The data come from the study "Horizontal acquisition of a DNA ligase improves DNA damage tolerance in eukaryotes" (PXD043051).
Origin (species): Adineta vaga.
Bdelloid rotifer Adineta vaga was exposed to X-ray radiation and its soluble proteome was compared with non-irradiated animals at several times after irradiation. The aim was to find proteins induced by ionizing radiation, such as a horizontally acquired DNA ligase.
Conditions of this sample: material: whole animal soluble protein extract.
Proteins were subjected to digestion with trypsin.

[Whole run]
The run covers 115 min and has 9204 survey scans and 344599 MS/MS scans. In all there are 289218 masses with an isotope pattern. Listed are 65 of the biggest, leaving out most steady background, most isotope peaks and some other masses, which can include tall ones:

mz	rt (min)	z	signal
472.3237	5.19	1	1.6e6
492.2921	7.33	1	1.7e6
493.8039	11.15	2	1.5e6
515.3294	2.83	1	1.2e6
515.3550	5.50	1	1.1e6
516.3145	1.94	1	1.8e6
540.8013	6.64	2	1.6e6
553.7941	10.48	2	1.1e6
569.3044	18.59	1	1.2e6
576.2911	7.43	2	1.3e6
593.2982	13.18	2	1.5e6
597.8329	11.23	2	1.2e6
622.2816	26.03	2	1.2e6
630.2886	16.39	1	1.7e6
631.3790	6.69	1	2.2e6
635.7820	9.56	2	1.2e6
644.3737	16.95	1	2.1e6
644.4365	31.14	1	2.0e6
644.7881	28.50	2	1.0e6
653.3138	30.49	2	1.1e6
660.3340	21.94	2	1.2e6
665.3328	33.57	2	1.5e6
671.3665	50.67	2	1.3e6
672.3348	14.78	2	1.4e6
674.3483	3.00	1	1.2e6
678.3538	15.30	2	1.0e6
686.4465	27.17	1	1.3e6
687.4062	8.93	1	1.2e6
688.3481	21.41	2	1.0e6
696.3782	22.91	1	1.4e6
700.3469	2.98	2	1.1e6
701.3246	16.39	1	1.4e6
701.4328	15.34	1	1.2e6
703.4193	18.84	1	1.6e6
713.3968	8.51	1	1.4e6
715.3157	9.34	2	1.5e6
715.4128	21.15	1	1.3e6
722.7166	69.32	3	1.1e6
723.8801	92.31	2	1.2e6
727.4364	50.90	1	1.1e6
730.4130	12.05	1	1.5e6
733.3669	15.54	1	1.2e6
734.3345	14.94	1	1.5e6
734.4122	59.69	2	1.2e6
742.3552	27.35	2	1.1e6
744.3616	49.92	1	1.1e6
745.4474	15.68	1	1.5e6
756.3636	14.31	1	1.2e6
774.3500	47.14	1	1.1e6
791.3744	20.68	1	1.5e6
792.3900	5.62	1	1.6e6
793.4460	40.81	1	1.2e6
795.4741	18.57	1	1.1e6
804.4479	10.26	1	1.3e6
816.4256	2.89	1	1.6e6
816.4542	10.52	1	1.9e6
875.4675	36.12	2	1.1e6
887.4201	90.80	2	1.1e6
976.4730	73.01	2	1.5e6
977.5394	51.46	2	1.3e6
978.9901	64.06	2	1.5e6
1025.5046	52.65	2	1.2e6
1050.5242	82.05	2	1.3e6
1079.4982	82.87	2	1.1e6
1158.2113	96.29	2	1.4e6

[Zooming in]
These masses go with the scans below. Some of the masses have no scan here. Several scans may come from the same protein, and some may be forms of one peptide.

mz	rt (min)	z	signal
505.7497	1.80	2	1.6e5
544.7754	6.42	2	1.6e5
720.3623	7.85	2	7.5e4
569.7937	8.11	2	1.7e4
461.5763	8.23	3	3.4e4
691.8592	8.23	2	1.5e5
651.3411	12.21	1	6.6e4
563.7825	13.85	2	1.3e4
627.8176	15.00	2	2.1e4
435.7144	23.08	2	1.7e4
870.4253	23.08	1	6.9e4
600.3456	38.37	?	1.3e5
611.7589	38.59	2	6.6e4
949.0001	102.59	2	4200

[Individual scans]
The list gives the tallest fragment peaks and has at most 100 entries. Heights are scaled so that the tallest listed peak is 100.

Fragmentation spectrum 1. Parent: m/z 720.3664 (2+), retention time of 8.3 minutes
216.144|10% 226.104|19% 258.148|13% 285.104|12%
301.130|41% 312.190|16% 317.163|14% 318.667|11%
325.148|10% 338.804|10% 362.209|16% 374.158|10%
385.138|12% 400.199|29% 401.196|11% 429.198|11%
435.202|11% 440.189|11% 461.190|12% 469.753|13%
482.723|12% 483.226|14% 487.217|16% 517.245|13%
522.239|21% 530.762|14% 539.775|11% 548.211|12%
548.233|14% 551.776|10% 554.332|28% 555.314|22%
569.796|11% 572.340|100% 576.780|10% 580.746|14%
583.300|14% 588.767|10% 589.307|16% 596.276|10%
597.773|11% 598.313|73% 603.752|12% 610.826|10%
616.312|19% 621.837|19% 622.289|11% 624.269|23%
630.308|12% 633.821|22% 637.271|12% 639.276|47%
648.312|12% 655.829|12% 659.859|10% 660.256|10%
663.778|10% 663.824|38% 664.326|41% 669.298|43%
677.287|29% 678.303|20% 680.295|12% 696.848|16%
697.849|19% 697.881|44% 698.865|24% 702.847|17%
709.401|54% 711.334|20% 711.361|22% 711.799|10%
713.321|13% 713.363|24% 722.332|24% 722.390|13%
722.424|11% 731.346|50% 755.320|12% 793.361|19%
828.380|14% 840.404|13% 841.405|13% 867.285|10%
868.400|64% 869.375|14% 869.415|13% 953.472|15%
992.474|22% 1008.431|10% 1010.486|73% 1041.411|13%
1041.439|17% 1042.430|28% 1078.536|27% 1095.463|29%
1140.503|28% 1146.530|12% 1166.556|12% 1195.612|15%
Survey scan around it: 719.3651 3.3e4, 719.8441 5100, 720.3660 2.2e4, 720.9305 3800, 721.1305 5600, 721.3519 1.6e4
Sequences that fit:
* LMK(+57.02)GEDHPLSQK (confidence 35%)
* LMK(+57.02)GEDHPISQK (confidence 35%)
The sequence fits with Ile and with Leu.
From: Succinate--CoA ligase [ADP/GDP-forming] subunit alpha, mitochondrial (EDS130_LOCUS38964, A0A815P1R3, Adineta ricciae), if the peptide is right
Assigned peaks, assuming the first:
| m/z | ion |
|---|---|
| 258.148 | y2-NH3 |
| 362.209 | y3 |
| 483.226 | b8^2 |
| 487.217 | internal K(+57.02)GED |
| 530.762 | b9-H2O^2 |
| 539.775 | b9^2 |
| 554.332 | y5-H2O |
| 555.314 | y5-NH3 |
| 572.340 | y5 |
| 589.307 | y10-H2O^2 |
| 598.313 | y10^2 |
| 616.312 | b5 |
| 663.824 | y11^2 |
| 664.326 | y11^2 M+1 |
| 709.401 | y6 |
| 711.361 | p-H2O^2 |
| 713.321 | b6-H2O |
| 731.346 | b6 |
| 840.404 | a7 |
| 841.405 | a7 M+1 |
| 868.400 | b7 |
| 953.472 | y8 |
| 992.474 | y9-H2O |
| 1010.486 | y9 |
| 1078.536 | b9 |
| 1195.612 | y10 |

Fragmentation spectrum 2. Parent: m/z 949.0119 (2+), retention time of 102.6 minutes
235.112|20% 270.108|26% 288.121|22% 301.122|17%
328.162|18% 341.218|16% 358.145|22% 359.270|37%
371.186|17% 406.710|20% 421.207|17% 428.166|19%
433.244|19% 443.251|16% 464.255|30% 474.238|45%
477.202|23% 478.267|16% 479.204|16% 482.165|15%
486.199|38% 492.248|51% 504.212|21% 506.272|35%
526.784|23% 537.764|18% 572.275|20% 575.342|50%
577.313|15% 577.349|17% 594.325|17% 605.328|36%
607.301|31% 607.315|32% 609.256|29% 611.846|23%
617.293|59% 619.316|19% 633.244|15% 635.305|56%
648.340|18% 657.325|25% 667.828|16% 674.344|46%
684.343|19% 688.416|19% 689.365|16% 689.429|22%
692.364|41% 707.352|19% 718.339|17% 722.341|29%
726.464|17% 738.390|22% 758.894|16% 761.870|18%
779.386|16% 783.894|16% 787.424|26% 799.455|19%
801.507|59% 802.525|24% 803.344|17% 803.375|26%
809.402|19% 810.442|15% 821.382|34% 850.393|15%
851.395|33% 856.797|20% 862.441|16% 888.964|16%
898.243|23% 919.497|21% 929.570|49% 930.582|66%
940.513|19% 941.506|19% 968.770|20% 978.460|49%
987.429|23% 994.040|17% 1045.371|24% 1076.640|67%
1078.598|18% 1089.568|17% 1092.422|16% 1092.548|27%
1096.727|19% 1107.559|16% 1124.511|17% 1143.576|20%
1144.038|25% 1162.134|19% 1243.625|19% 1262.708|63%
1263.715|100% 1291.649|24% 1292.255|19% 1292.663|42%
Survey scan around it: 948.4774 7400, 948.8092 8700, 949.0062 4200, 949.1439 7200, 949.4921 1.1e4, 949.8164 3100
Sequences that fit:
* ESASFLWFQLLTDVLK (confidence 99%)
From: Multifunctional fusion protein (QVE165_LOCUS39942, A0A815P8I1, Adineta steineri)
Assigned peaks:
| m/z | ion |
|---|---|
| 270.108 | b3-H2O |
| 288.121 | b3 |
| 359.270 | y3 |
| 443.251 | internal LLTD |
| 504.212 | b5-H2O |
| 575.342 | y5 |
| 617.293 | b6-H2O |
| 635.305 | b6 |
| 688.416 | y6 |
| 801.507 | y7 |
| 803.375 | b7-H2O |
| 821.382 | b7 |
| 929.570 | y8 |
| 940.513 | p-NH3^2 |
| 1076.640 | y9 |
| 1262.708 | y10 |

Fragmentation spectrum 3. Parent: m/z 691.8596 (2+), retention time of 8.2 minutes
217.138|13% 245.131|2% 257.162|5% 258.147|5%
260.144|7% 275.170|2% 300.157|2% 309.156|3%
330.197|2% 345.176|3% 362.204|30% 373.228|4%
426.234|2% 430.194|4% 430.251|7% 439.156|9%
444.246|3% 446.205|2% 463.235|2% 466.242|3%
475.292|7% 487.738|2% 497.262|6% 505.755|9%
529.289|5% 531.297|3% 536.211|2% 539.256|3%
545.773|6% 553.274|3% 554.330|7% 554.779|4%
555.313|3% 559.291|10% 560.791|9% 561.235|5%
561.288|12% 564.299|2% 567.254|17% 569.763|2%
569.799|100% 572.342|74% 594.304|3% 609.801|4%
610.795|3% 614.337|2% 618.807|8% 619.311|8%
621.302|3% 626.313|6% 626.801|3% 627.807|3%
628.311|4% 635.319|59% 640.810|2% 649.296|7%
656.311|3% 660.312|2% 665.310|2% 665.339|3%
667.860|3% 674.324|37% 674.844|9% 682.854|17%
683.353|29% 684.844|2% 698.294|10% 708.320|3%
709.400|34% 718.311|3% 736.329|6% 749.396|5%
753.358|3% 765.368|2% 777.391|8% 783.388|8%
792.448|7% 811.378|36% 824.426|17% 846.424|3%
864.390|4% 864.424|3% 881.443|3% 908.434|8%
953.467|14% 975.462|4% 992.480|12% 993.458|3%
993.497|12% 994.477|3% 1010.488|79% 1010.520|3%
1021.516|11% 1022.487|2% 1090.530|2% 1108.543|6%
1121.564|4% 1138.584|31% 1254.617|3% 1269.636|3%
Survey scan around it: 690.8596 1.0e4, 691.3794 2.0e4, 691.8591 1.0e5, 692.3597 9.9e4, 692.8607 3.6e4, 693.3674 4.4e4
Sequences that fit:
* LMKGEDHPLSQK (confidence 65%)
* LMKGEDHPISQK (confidence 35%)
The sequence fits with Ile and with Leu.
From: Succinate--CoA ligase [ADP/GDP-forming] subunit alpha, mitochondrial (EDS130_LOCUS38964, A0A815P1R3, Adineta ricciae)
Assigned peaks, assuming the first:
| m/z | ion |
|---|---|
| 217.138 | a2 |
| 245.131 | b2 |
| 257.162 | y2-H2O |
| 258.147 | y2-NH3 |
| 260.144 | internal MK |
| 275.170 | y2 |
| 345.176 | y3-NH3 |
| 362.204 | y3 |
| 373.228 | b3 |
| 426.234 | internal PLSQ |
| 430.194 | internal KGED |
| 430.251 | b4 |
| 439.156 | internal GEDH |
| 446.205 | b8-NH3^2 |
| 475.292 | y4 |
| 505.755 | y9^2 |
| 531.297 | a5 |
| 545.773 | b10-H2O^2 |
| 554.330 | y5-H2O |
| 554.779 | b10^2 |
| 555.313 | y5-NH3 |
| 559.291 | b5 |
| 560.791 | y10-H2O^2 |
| 561.288 | y10-NH3^2 |
| 569.799 | y10^2 |
| 572.342 | y5 |
| 609.801 | b11-H2O^2 |
| 618.807 | b11^2 |
| 619.311 | b11^2 M+1 |
| 626.313 | y11-H2O^2 |
| 626.801 | y11-NH3^2 |
| 635.319 | y11^2 |
| 656.311 | b6-H2O |
| 674.324 | b6 |
| 682.854 | p-H2O^2 |
| 683.353 | p-NH3^2 |
| 709.400 | y6 |
| 783.388 | a7 |
| 811.378 | b7 |
| 824.426 | y7 |
| 908.434 | b8 |
| 953.467 | y8 |
| 992.480 | y9-H2O |
| 993.458 | y9-NH3 |
| 1010.488 | y9 |
| 1021.516 | b9 |
| 1090.530 | b10-H2O |
| 1108.543 | b10 |
| 1121.564 | y10-NH3 |
| 1138.584 | y10 |
| 1269.636 | y11 |

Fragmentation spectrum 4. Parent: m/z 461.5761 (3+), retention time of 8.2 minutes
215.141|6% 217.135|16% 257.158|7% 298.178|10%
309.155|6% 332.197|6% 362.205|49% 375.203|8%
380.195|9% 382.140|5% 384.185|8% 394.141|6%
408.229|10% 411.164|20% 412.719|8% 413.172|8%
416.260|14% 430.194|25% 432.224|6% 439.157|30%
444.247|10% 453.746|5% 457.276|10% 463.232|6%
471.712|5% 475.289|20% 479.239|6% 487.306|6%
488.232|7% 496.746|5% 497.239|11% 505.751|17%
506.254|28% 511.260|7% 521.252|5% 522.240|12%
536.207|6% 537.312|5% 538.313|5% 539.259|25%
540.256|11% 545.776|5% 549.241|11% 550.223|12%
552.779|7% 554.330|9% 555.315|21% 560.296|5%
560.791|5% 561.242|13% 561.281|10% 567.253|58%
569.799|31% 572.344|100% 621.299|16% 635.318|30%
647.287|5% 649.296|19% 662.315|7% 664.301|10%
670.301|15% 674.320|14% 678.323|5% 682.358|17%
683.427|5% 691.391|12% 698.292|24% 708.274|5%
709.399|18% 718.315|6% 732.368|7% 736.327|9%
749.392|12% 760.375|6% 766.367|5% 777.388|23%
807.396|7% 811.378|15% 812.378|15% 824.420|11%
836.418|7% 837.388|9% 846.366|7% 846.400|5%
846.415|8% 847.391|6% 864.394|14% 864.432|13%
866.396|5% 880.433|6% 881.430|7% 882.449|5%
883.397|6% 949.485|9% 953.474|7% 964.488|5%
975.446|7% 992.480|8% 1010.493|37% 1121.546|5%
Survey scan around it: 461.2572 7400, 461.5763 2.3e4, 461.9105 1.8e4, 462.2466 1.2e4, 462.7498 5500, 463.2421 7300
Sequences that fit:
* LMKGEDHPLSQK (confidence 65%)
* LMKGEDHPISQK (confidence 35%)
The sequence fits with Ile and with Leu.
From: Succinate--CoA ligase [ADP/GDP-forming] subunit alpha, mitochondrial (EDS130_LOCUS38964, A0A815P1R3, Adineta ricciae)
Assigned peaks, assuming the first:
| m/z | ion |
|---|---|
| 217.135 | a2 |
| 298.178 | internal PLS |
| 362.205 | y3 |
| 412.719 | y7^2 |
| 430.194 | internal KGED |
| 439.157 | internal GEDH |
| 457.276 | y4-H2O |
| 463.232 | internal DHPL |
| 475.289 | y4 |
| 496.746 | y9-H2O^2 |
| 497.239 | y9-NH3^2 |
| 505.751 | y9^2 |
| 511.260 | b9^2 |
| 545.776 | b10-H2O^2 |
| 554.330 | y5-H2O |
| 555.315 | y5-NH3 |
| 560.791 | y10-H2O^2 |
| 561.281 | y10-NH3^2 |
| 569.799 | y10^2 |
| 572.344 | y5 |
| 635.318 | y11^2 |
| 674.320 | b6 |
| 691.391 | y6-H2O |
| 709.399 | y6 |
| 807.396 | y7-NH3 |
| 811.378 | b7 |
| 812.378 | b7 M+1 |
| 953.474 | y8 |
| 992.480 | y9-H2O |
| 1010.493 | y9 |

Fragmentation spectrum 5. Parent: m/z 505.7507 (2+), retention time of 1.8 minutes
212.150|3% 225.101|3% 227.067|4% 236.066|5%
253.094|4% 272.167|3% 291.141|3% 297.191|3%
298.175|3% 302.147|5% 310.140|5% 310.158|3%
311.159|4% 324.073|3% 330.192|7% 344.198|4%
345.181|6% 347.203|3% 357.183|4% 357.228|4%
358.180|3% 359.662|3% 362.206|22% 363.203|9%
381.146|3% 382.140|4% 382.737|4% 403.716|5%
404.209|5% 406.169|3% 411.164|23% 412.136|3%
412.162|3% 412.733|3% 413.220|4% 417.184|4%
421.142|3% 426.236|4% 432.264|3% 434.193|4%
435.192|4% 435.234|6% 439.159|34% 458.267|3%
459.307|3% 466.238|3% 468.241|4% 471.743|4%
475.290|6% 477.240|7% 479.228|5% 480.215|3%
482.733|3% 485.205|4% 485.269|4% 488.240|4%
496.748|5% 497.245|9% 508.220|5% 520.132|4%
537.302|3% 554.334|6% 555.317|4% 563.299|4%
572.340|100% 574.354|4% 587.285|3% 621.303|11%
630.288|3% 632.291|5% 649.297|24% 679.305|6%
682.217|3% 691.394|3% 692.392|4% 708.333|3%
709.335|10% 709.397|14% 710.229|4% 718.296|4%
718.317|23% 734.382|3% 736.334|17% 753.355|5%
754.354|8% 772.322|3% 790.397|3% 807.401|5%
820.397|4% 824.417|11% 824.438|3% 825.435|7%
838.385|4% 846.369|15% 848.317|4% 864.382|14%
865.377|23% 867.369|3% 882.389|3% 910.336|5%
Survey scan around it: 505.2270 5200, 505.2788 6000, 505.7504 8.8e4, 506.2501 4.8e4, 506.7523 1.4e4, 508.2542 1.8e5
Sequences that fit:
* GEDHPLSQK (confidence 65%)
* GEDHPISQK (confidence 35%)
The sequence fits with Ile and with Leu.
From: Succinate--CoA ligase [ADP/GDP-forming] subunit alpha, mitochondrial (EDS130_LOCUS38964, A0A815P1R3, Adineta ricciae)
Assigned peaks, assuming the first:
| m/z | ion |
|---|---|
| 225.101 | internal DH-CO |
| 253.094 | internal DH |
| 298.175 | internal PLS |
| 344.198 | y3-H2O |
| 345.181 | y3-NH3 |
| 359.662 | b7-H2O^2 |
| 362.206 | y3 |
| 382.140 | internal EDH |
| 403.716 | y7-H2O^2 |
| 404.209 | y7-NH3^2 |
| 411.164 | a4 |
| 421.142 | b4-H2O |
| 426.236 | internal PLSQ |
| 435.234 | internal HPLS |
| 439.159 | b4 |
| 458.267 | y4-NH3 |
| 468.241 | y8-H2O^2 |
| 475.290 | y4 |
| 477.240 | y8^2 |
| 496.748 | p-H2O^2 |
| 497.245 | p-NH3^2 |
| 554.334 | y5-H2O |
| 555.317 | y5-NH3 |
| 572.340 | y5 |
| 621.303 | a6 |
| 649.297 | b6 |
| 691.394 | y6-H2O |
| 708.333 | a7 |
| 709.397 | y6 |
| 718.317 | b7-H2O |
| 736.334 | b7 |
| 807.401 | y7-NH3 |
| 824.417 | y7 |
| 846.369 | b8-H2O |
| 864.382 | b8 |

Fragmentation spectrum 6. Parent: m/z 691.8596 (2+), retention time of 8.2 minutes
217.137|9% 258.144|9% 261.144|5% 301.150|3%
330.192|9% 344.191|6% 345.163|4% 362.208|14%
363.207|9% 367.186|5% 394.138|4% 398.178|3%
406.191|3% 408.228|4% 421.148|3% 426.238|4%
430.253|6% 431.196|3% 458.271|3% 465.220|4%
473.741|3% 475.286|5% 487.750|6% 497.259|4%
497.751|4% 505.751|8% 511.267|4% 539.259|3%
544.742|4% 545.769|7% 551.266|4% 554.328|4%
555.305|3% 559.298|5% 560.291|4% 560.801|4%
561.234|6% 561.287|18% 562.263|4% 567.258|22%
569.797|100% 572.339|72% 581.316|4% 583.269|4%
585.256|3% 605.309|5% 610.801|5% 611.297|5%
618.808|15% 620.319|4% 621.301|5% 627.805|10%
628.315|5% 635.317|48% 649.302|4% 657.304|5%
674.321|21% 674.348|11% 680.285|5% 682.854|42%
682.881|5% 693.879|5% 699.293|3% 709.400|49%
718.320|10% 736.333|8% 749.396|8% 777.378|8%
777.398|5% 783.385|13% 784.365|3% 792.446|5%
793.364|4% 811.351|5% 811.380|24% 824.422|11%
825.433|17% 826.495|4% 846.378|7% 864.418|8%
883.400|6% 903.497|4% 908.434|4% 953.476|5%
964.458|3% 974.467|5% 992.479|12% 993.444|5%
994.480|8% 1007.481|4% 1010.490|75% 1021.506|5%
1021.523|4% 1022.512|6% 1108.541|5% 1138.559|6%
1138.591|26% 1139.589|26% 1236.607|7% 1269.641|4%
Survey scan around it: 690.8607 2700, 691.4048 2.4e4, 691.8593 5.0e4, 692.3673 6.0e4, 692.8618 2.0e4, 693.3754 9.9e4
Sequences that fit:
* LMKGEDHPLSQK (confidence 65%)
* LMKGEDHPISQK (confidence 35%)
The sequence fits with Ile and with Leu.
From: Succinate--CoA ligase [ADP/GDP-forming] subunit alpha, mitochondrial (EDS130_LOCUS38964, A0A815P1R3, Adineta ricciae)
Assigned peaks, assuming the first:
| m/z | ion |
|---|---|
| 217.137 | a2 |
| 258.144 | y2-NH3 |
| 344.191 | y3-H2O |
| 362.208 | y3 |
| 406.191 | b7^2 |
| 426.238 | internal PLSQ |
| 430.253 | b4 |
| 475.286 | y4 |
| 505.751 | y9^2 |
| 511.267 | b9^2 |
| 545.769 | b10-H2O^2 |
| 554.328 | y5-H2O |
| 555.305 | y5-NH3 |
| 559.298 | b5 |
| 560.801 | y10-H2O^2 |
| 561.287 | y10-NH3^2 |
| 569.797 | y10^2 |
| 572.339 | y5 |
| 618.808 | b11^2 |
| 635.317 | y11^2 |
| 657.304 | b6-NH3 |
| 674.321 | b6 |
| 682.854 | p-H2O^2 |
| 709.400 | y6 |
| 783.385 | a7 |
| 793.364 | b7-H2O |
| 811.380 | b7 |
| 824.422 | y7 |
| 908.434 | b8 |
| 953.476 | y8 |
| 992.479 | y9-H2O |
| 993.444 | y9-NH3 |
| 1010.490 | y9 |
| 1021.506 | b9 |
| 1108.541 | b10 |
| 1138.591 | y10 |
| 1139.589 | y10 M+1 |
| 1236.607 | b11 |
| 1269.641 | y11 |

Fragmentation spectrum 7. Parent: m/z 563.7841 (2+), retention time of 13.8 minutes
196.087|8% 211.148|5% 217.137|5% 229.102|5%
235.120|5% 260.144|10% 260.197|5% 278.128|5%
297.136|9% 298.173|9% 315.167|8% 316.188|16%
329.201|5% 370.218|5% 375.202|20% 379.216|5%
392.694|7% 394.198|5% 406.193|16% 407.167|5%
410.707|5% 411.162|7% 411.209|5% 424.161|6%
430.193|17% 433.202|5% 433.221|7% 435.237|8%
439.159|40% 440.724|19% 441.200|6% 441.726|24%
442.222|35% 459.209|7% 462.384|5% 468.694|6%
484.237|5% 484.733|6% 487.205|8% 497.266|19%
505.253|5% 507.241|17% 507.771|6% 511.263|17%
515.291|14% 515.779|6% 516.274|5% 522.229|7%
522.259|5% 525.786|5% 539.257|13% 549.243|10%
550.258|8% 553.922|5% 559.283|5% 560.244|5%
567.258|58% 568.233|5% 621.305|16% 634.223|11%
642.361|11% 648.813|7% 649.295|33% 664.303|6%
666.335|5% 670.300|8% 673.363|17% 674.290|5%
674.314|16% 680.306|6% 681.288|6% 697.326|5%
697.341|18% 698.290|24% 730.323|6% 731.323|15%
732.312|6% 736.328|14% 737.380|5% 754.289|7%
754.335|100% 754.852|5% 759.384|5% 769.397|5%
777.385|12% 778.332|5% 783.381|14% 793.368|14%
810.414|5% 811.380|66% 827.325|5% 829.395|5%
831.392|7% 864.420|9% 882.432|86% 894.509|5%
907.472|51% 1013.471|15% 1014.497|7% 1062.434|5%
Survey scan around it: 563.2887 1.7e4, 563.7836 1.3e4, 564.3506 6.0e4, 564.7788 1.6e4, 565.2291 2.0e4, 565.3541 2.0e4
Sequences that fit:
* LMKGEDHPLS (confidence 50%)
* LMKGEDHPIS (confidence 50%)
The sequence fits with Ile and with Leu.
From: Succinate--CoA ligase [ADP/GDP-forming] subunit alpha, mitochondrial (EDS130_LOCUS38964, A0A815P1R3, Adineta ricciae)
Assigned peaks, assuming the first:
| m/z | ion |
|---|---|
| 217.137 | a2 |
| 298.173 | y3-H2O |
| 315.167 | internal KGE |
| 316.188 | y3 |
| 406.193 | b7^2 |
| 430.193 | internal KGED |
| 433.202 | y8-NH3^2 |
| 435.237 | y4-H2O |
| 439.159 | internal GEDH |
| 441.726 | y8^2 |
| 507.241 | y9^2 |
| 511.263 | b9^2 |
| 550.258 | y5-H2O |
| 559.283 | b5 |
| 674.314 | b6 |
| 697.326 | y6 |
| 736.328 | y7-H2O |
| 754.335 | y7 |
| 783.381 | a7 |
| 793.368 | b7-H2O |
| 811.380 | b7 |
| 864.420 | y8-H2O |
| 882.432 | y8 |
| 1013.471 | y9 |

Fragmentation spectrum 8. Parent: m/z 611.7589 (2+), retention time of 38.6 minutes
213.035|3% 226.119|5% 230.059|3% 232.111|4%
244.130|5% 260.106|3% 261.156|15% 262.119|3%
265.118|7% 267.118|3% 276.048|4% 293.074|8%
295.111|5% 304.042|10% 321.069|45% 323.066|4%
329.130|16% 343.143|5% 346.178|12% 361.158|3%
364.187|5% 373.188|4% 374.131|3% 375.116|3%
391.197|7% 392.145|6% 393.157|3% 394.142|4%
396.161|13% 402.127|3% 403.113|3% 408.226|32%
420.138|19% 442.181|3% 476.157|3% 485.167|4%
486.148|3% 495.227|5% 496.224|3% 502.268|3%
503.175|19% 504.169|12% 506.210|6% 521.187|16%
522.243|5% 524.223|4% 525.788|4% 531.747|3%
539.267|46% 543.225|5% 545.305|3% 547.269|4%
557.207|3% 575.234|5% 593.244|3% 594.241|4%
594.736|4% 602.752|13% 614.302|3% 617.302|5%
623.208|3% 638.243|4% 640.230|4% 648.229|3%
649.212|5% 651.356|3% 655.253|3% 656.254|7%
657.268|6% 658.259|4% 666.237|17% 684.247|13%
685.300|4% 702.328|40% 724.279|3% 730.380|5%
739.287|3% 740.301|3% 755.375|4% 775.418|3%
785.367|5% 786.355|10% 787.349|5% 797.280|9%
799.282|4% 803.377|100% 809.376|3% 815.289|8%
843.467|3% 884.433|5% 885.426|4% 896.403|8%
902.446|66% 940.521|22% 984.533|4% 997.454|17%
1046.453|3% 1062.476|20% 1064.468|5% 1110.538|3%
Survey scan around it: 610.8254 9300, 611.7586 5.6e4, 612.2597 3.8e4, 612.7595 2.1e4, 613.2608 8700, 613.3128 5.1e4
Sequences that fit:
* C(+57.02)C(+57.02)VTYMFNK (confidence 99%)
From: a variant or close relative of Ubiquitin-like domain-containing protein (EDS130_LOCUS23479, A0A816HNG2, Adineta ricciae)
Assigned peaks:
| m/z | ion |
|---|---|
| 232.111 | internal C(+57.02)V-CO |
| 244.130 | y2-NH3 |
| 260.106 | internal C(+57.02)V |
| 261.156 | y2 |
| 262.119 | internal FN |
| 265.118 | internal TY |
| 267.118 | internal YM-CO |
| 293.074 | a2 |
| 295.111 | internal YM |
| 321.069 | b2 |
| 343.143 | internal C(+57.02)VT-H2O |
| 346.178 | internal VTY-H2O |
| 361.158 | internal C(+57.02)VT |
| 364.187 | internal VTY |
| 391.197 | y3-NH3 |
| 392.145 | a3 |
| 393.157 | internal MFN |
| 396.161 | internal TYM |
| 402.127 | b3-H2O |
| 408.226 | y3 |
| 420.138 | b3 |
| 442.181 | internal YMF |
| 495.227 | internal VTYM |
| 503.175 | b4-H2O |
| 521.187 | b4 |
| 522.243 | y4-NH3 |
| 531.747 | y8^2 |
| 539.267 | y4 |
| 543.225 | internal TYMF |
| 602.752 | p-H2O^2 |
| 656.254 | a5 |
| 666.237 | b5-H2O |
| 684.247 | b5 |
| 685.300 | y5-NH3 |
| 702.328 | y5 |
| 785.367 | y6-H2O |
| 786.355 | y6-NH3 |
| 797.280 | b6-H2O |
| 803.377 | y6 |
| 815.289 | b6 |
| 884.433 | y7-H2O |
| 885.426 | y7-NH3 |
| 902.446 | y7 |
| 1062.476 | y8 |

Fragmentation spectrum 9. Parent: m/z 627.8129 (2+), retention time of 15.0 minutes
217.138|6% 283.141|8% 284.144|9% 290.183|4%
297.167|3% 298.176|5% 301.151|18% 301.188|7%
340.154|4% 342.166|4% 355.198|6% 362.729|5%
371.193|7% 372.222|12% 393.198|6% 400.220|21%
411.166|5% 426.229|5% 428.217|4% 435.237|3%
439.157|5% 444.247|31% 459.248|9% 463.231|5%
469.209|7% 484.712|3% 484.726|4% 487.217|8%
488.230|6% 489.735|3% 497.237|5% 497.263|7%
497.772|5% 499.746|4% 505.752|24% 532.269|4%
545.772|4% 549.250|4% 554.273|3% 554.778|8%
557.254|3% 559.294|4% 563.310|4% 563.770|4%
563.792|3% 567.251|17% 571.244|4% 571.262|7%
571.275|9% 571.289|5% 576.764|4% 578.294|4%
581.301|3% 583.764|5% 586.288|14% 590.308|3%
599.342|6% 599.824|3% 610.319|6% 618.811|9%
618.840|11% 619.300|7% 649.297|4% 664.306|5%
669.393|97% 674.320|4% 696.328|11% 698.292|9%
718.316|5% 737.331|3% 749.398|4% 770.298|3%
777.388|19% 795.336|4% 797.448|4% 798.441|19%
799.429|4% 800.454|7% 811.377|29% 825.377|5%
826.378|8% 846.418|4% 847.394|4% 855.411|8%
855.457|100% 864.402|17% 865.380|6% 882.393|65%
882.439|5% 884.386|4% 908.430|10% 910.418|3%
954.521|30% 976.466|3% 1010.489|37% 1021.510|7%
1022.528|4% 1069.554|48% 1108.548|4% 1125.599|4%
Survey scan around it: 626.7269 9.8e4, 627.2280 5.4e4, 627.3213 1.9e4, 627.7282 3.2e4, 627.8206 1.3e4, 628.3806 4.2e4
Sequences that fit:
* LMKGEDHPLSQ (confidence 50%)
* LMKGEDHPISQ (confidence 50%)
The sequence fits with Ile and with Leu.
From: Succinate--CoA ligase [ADP/GDP-forming] subunit alpha, mitochondrial (EDS130_LOCUS38964, A0A815P1R3, Adineta ricciae)
Assigned peaks, assuming the first:
| m/z | ion |
|---|---|
| 217.138 | a2 |
| 298.176 | internal PLS |
| 340.154 | y6-NH3^2 |
| 426.229 | y4-H2O |
| 435.237 | internal HPLS |
| 439.157 | internal GEDH |
| 444.247 | y4 |
| 463.231 | internal DHPL |
| 497.237 | y9-NH3^2 |
| 505.752 | y9^2 |
| 545.772 | b10-H2O^2 |
| 554.778 | b10^2 |
| 559.294 | b5 |
| 571.275 | y10^2 |
| 581.301 | y5 |
| 618.811 | p-H2O^2 |
| 619.300 | p-NH3^2 |
| 674.320 | b6 |
| 696.328 | y6 |
| 811.377 | b7 |
| 825.377 | y7 |
| 864.402 | y8-H2O |
| 865.380 | y8-NH3 |
| 882.393 | y8 |
| 908.430 | b8 |
| 1010.489 | y9 |
| 1021.510 | b9 |
| 1108.548 | b10 |

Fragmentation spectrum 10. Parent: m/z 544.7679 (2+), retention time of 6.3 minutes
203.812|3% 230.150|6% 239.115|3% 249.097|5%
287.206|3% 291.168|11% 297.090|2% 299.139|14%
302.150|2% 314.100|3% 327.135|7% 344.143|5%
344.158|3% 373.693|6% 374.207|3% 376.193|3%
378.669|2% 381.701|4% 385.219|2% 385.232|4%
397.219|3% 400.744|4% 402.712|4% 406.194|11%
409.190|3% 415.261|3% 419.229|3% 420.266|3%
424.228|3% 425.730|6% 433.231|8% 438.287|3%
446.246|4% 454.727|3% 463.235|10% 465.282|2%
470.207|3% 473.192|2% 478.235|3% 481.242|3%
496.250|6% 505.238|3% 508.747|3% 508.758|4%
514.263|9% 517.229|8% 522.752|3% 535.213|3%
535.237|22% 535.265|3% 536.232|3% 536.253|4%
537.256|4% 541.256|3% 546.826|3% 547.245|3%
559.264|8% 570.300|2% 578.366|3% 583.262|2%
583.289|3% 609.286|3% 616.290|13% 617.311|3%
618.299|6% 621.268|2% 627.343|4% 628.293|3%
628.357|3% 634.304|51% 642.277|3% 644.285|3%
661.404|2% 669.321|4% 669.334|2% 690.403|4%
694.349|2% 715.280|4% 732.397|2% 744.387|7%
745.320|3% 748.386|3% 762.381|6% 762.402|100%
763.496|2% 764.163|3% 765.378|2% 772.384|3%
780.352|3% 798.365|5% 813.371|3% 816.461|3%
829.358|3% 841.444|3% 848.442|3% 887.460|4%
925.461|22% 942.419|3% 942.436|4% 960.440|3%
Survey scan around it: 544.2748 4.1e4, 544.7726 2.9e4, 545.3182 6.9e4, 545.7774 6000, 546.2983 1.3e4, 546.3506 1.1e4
Sequences that fit:
* YYKVEDSGK (confidence 99%)
From: a variant or close relative of Ubiquitin-like domain-containing protein (EDS130_LOCUS23479, A0A816HNG2, Adineta ricciae)
Assigned peaks:
| m/z | ion |
|---|---|
| 291.168 | y3 |
| 299.139 | a2 |
| 327.135 | b2 |
| 344.143 | internal VED |
| 381.701 | y7^2 |
| 406.194 | y4 |
| 454.727 | y8-NH3^2 |
| 463.235 | y8^2 |
| 517.229 | y5-H2O |
| 535.237 | y5 |
| 536.253 | p-NH3^2 |
| 616.290 | y6-H2O |
| 634.304 | y6 |
| 744.387 | y7-H2O |
| 762.402 | y7 |
| 780.352 | b6-H2O |
| 798.365 | b6 |
| 925.461 | y8 |
| 942.419 | b8 |

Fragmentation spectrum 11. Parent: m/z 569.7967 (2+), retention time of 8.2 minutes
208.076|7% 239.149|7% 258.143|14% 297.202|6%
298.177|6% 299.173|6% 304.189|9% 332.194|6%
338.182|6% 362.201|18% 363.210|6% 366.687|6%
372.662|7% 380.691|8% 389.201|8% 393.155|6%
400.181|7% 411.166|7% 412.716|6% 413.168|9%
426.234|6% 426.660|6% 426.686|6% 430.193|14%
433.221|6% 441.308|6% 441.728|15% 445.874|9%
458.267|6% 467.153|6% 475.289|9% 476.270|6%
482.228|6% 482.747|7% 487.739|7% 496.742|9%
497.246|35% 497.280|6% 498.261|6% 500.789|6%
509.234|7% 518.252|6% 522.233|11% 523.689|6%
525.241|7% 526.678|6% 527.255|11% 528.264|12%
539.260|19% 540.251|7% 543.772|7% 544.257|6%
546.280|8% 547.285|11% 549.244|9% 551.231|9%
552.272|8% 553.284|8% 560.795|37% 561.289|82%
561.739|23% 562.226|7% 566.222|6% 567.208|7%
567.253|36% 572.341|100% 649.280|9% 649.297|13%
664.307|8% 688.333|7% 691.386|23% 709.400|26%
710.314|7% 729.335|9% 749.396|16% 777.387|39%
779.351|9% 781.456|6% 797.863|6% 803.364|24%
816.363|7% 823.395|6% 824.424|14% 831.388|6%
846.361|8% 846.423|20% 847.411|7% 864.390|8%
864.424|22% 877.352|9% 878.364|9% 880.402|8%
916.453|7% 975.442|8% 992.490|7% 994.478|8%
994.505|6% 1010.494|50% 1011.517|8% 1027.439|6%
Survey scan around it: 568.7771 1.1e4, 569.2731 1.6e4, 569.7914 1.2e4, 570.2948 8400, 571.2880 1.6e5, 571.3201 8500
Sequences that fit:
* KGEDHPLSQK (confidence 50%)
* KGEDHPISQK (confidence 50%)
The sequence fits with Ile and with Leu.
From: Succinate--CoA ligase [ADP/GDP-forming] subunit alpha, mitochondrial (EDS130_LOCUS38964, A0A815P1R3, Adineta ricciae)
Assigned peaks, assuming the first:
| m/z | ion |
|---|---|
| 258.143 | y2-NH3 |
| 298.177 | internal PLS |
| 362.201 | y3 |
| 380.691 | b7-NH3^2 |
| 389.201 | b7^2 |
| 412.716 | y7^2 |
| 413.168 | b4-NH3 |
| 426.234 | internal PLSQ |
| 430.193 | b4 |
| 458.267 | y4-NH3 |
| 475.289 | y4 |
| 487.739 | b9-H2O^2 |
| 496.742 | b9^2 |
| 539.260 | a5 |
| 549.244 | b5-H2O |
| 560.795 | p-H2O^2 |
| 561.289 | p-NH3^2 |
| 567.253 | b5 |
| 572.341 | y5 |
| 664.307 | b6 |
| 691.386 | y6-H2O |
| 709.400 | y6 |
| 749.396 | a7 |
| 777.387 | b7 |
| 824.424 | y7 |
| 864.424 | b8 |
| 992.490 | b9 |
| 1010.494 | y9 |

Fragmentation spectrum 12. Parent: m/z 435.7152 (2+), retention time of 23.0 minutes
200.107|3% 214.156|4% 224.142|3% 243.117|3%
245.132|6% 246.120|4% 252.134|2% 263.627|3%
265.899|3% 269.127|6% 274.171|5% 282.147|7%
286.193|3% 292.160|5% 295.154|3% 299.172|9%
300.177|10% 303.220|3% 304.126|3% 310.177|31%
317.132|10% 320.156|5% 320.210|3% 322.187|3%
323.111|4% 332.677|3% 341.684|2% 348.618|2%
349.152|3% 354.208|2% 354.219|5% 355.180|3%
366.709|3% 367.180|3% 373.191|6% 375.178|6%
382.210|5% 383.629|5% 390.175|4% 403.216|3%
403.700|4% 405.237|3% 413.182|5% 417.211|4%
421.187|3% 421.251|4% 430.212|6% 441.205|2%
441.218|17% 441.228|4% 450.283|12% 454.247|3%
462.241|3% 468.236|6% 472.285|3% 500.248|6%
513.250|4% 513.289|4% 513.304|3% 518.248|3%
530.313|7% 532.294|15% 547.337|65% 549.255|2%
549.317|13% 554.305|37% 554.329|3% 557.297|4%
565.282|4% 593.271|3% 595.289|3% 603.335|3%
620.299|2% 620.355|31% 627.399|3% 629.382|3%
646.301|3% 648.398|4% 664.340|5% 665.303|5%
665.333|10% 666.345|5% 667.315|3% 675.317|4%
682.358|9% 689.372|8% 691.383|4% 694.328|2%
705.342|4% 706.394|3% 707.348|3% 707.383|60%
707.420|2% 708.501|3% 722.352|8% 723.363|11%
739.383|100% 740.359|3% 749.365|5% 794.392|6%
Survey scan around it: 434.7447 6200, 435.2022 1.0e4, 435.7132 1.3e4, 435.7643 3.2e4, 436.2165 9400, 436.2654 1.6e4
Sequences that fit:
* MGQLMYK (confidence 95%)
From: Succinate--CoA ligase [ADP/GDP-forming] subunit alpha, mitochondrial (EDS130_LOCUS38964, A0A815P1R3, Adineta ricciae)
Assigned peaks:
| m/z | ion |
|---|---|
| 299.172 | internal GQL |
| 310.177 | y2 |
| 317.132 | b3 |
| 341.684 | y5^2 |
| 373.191 | internal QLM |
| 413.182 | b4-NH3 |
| 430.212 | b4 |
| 441.218 | y3 |
| 554.305 | y4 |
| 665.333 | y5-NH3 |
| 682.358 | y5 |
| 722.352 | y6-NH3 |
| 739.383 | y6 |

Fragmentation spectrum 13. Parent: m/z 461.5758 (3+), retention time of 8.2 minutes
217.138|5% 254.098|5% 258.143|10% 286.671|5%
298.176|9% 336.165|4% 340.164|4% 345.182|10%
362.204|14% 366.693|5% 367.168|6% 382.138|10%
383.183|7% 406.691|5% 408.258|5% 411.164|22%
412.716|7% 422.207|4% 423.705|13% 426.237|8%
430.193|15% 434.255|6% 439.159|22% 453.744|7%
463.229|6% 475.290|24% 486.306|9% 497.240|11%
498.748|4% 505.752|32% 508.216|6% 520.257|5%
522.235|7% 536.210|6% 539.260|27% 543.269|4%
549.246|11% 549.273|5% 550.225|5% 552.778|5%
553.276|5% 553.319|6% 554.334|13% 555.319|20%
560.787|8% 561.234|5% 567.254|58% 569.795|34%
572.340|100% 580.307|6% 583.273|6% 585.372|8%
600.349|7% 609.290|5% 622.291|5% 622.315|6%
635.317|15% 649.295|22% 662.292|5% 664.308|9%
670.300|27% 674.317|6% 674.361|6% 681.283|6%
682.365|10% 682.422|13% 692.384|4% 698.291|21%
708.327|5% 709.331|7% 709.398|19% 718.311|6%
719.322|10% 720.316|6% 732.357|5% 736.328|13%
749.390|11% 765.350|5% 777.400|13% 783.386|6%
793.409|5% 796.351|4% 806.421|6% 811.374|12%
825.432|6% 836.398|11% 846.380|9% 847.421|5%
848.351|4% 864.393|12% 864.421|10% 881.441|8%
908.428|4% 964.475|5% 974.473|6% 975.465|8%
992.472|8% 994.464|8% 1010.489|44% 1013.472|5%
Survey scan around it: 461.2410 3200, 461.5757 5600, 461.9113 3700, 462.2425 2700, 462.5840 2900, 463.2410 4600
Sequences that fit:
* LMKGEDHPLSQK (confidence 65%)
* LMKGEDHPISQK (confidence 35%)
The sequence fits with Ile and with Leu.
From: Succinate--CoA ligase [ADP/GDP-forming] subunit alpha, mitochondrial (EDS130_LOCUS38964, A0A815P1R3, Adineta ricciae)
Assigned peaks, assuming the first:
| m/z | ion |
|---|---|
| 217.138 | a2 |
| 258.143 | y2-NH3 |
| 286.671 | y5^2 |
| 298.176 | internal PLS |
| 362.204 | y3 |
| 382.138 | internal EDH |
| 412.716 | y7^2 |
| 426.237 | internal PLSQ |
| 430.193 | internal KGED |
| 439.159 | internal GEDH |
| 463.229 | internal DHPL |
| 475.290 | y4 |
| 497.240 | y9-NH3^2 |
| 505.752 | y9^2 |
| 554.334 | y5-H2O |
| 555.319 | y5-NH3 |
| 560.787 | y10-H2O^2 |
| 569.795 | y10^2 |
| 572.340 | y5 |
| 635.317 | y11^2 |
| 674.317 | b6 |
| 709.398 | y6 |
| 783.386 | a7 |
| 806.421 | y7-H2O |
| 811.374 | b7 |
| 908.428 | b8 |
| 992.472 | y9-H2O |
| 1010.489 | y9 |

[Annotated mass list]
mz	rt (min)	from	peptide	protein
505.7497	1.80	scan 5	GEDHPLSQK (I or L uncertain)	Succinate--CoA ligase [ADP/GDP-forming] subunit alpha, mitochondrial (A0A815P1R3)
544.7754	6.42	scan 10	YYKVEDSGK	a variant or close relative of Ubiquitin-like domain-containing protein (A0A816HNG2)
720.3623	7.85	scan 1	LMK(+57.02)GEDHPLSQK (only a guess)	Succinate--CoA ligase [ADP/GDP-forming] subunit alpha, mitochondrial (A0A815P1R3), if the peptide is right
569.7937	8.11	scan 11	KGEDHPLSQK (I or L uncertain)	Succinate--CoA ligase [ADP/GDP-forming] subunit alpha, mitochondrial (A0A815P1R3)
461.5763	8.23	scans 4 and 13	LMKGEDHPLSQK (I or L uncertain)	Succinate--CoA ligase [ADP/GDP-forming] subunit alpha, mitochondrial (A0A815P1R3)
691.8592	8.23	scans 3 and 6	LMKGEDHPLSQK (I or L uncertain)	Succinate--CoA ligase [ADP/GDP-forming] subunit alpha, mitochondrial (A0A815P1R3)
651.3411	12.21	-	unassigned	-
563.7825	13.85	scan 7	LMKGEDHPLS (I or L uncertain)	Succinate--CoA ligase [ADP/GDP-forming] subunit alpha, mitochondrial (A0A815P1R3)
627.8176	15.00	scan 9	LMKGEDHPLSQ (I or L uncertain)	Succinate--CoA ligase [ADP/GDP-forming] subunit alpha, mitochondrial (A0A815P1R3)
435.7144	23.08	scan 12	MGQLMYK	Succinate--CoA ligase [ADP/GDP-forming] subunit alpha, mitochondrial (A0A815P1R3)
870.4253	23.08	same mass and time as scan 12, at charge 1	MGQLMYK	Succinate--CoA ligase [ADP/GDP-forming] subunit alpha, mitochondrial (A0A815P1R3)
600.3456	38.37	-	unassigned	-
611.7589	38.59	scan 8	C(+57.02)C(+57.02)VTYMFNK	a variant or close relative of Ubiquitin-like domain-containing protein (A0A816HNG2)
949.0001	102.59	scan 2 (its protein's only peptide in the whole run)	ESASFLWFQLLTDVLK	Multifunctional fusion protein (A0A815P8I1) (rests on one peptide)

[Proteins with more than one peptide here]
- Scans 3, 4, 5, 6, 7, 9, 11, 12 and 13: 6 peptides of Succinate--CoA ligase [ADP/GDP-forming] subunit alpha, mitochondrial (EDS130_LOCUS38964, A0A815P1R3, Adineta ricciae). These scans cover residues 331-349 of its 371 residues. Scan 1 may belong here too.
- Scans 8 and 10: 2 peptides of Ubiquitin-like domain-containing protein (EDS130_LOCUS23479, A0A816HNG2, Adineta ricciae) or of its close relatives.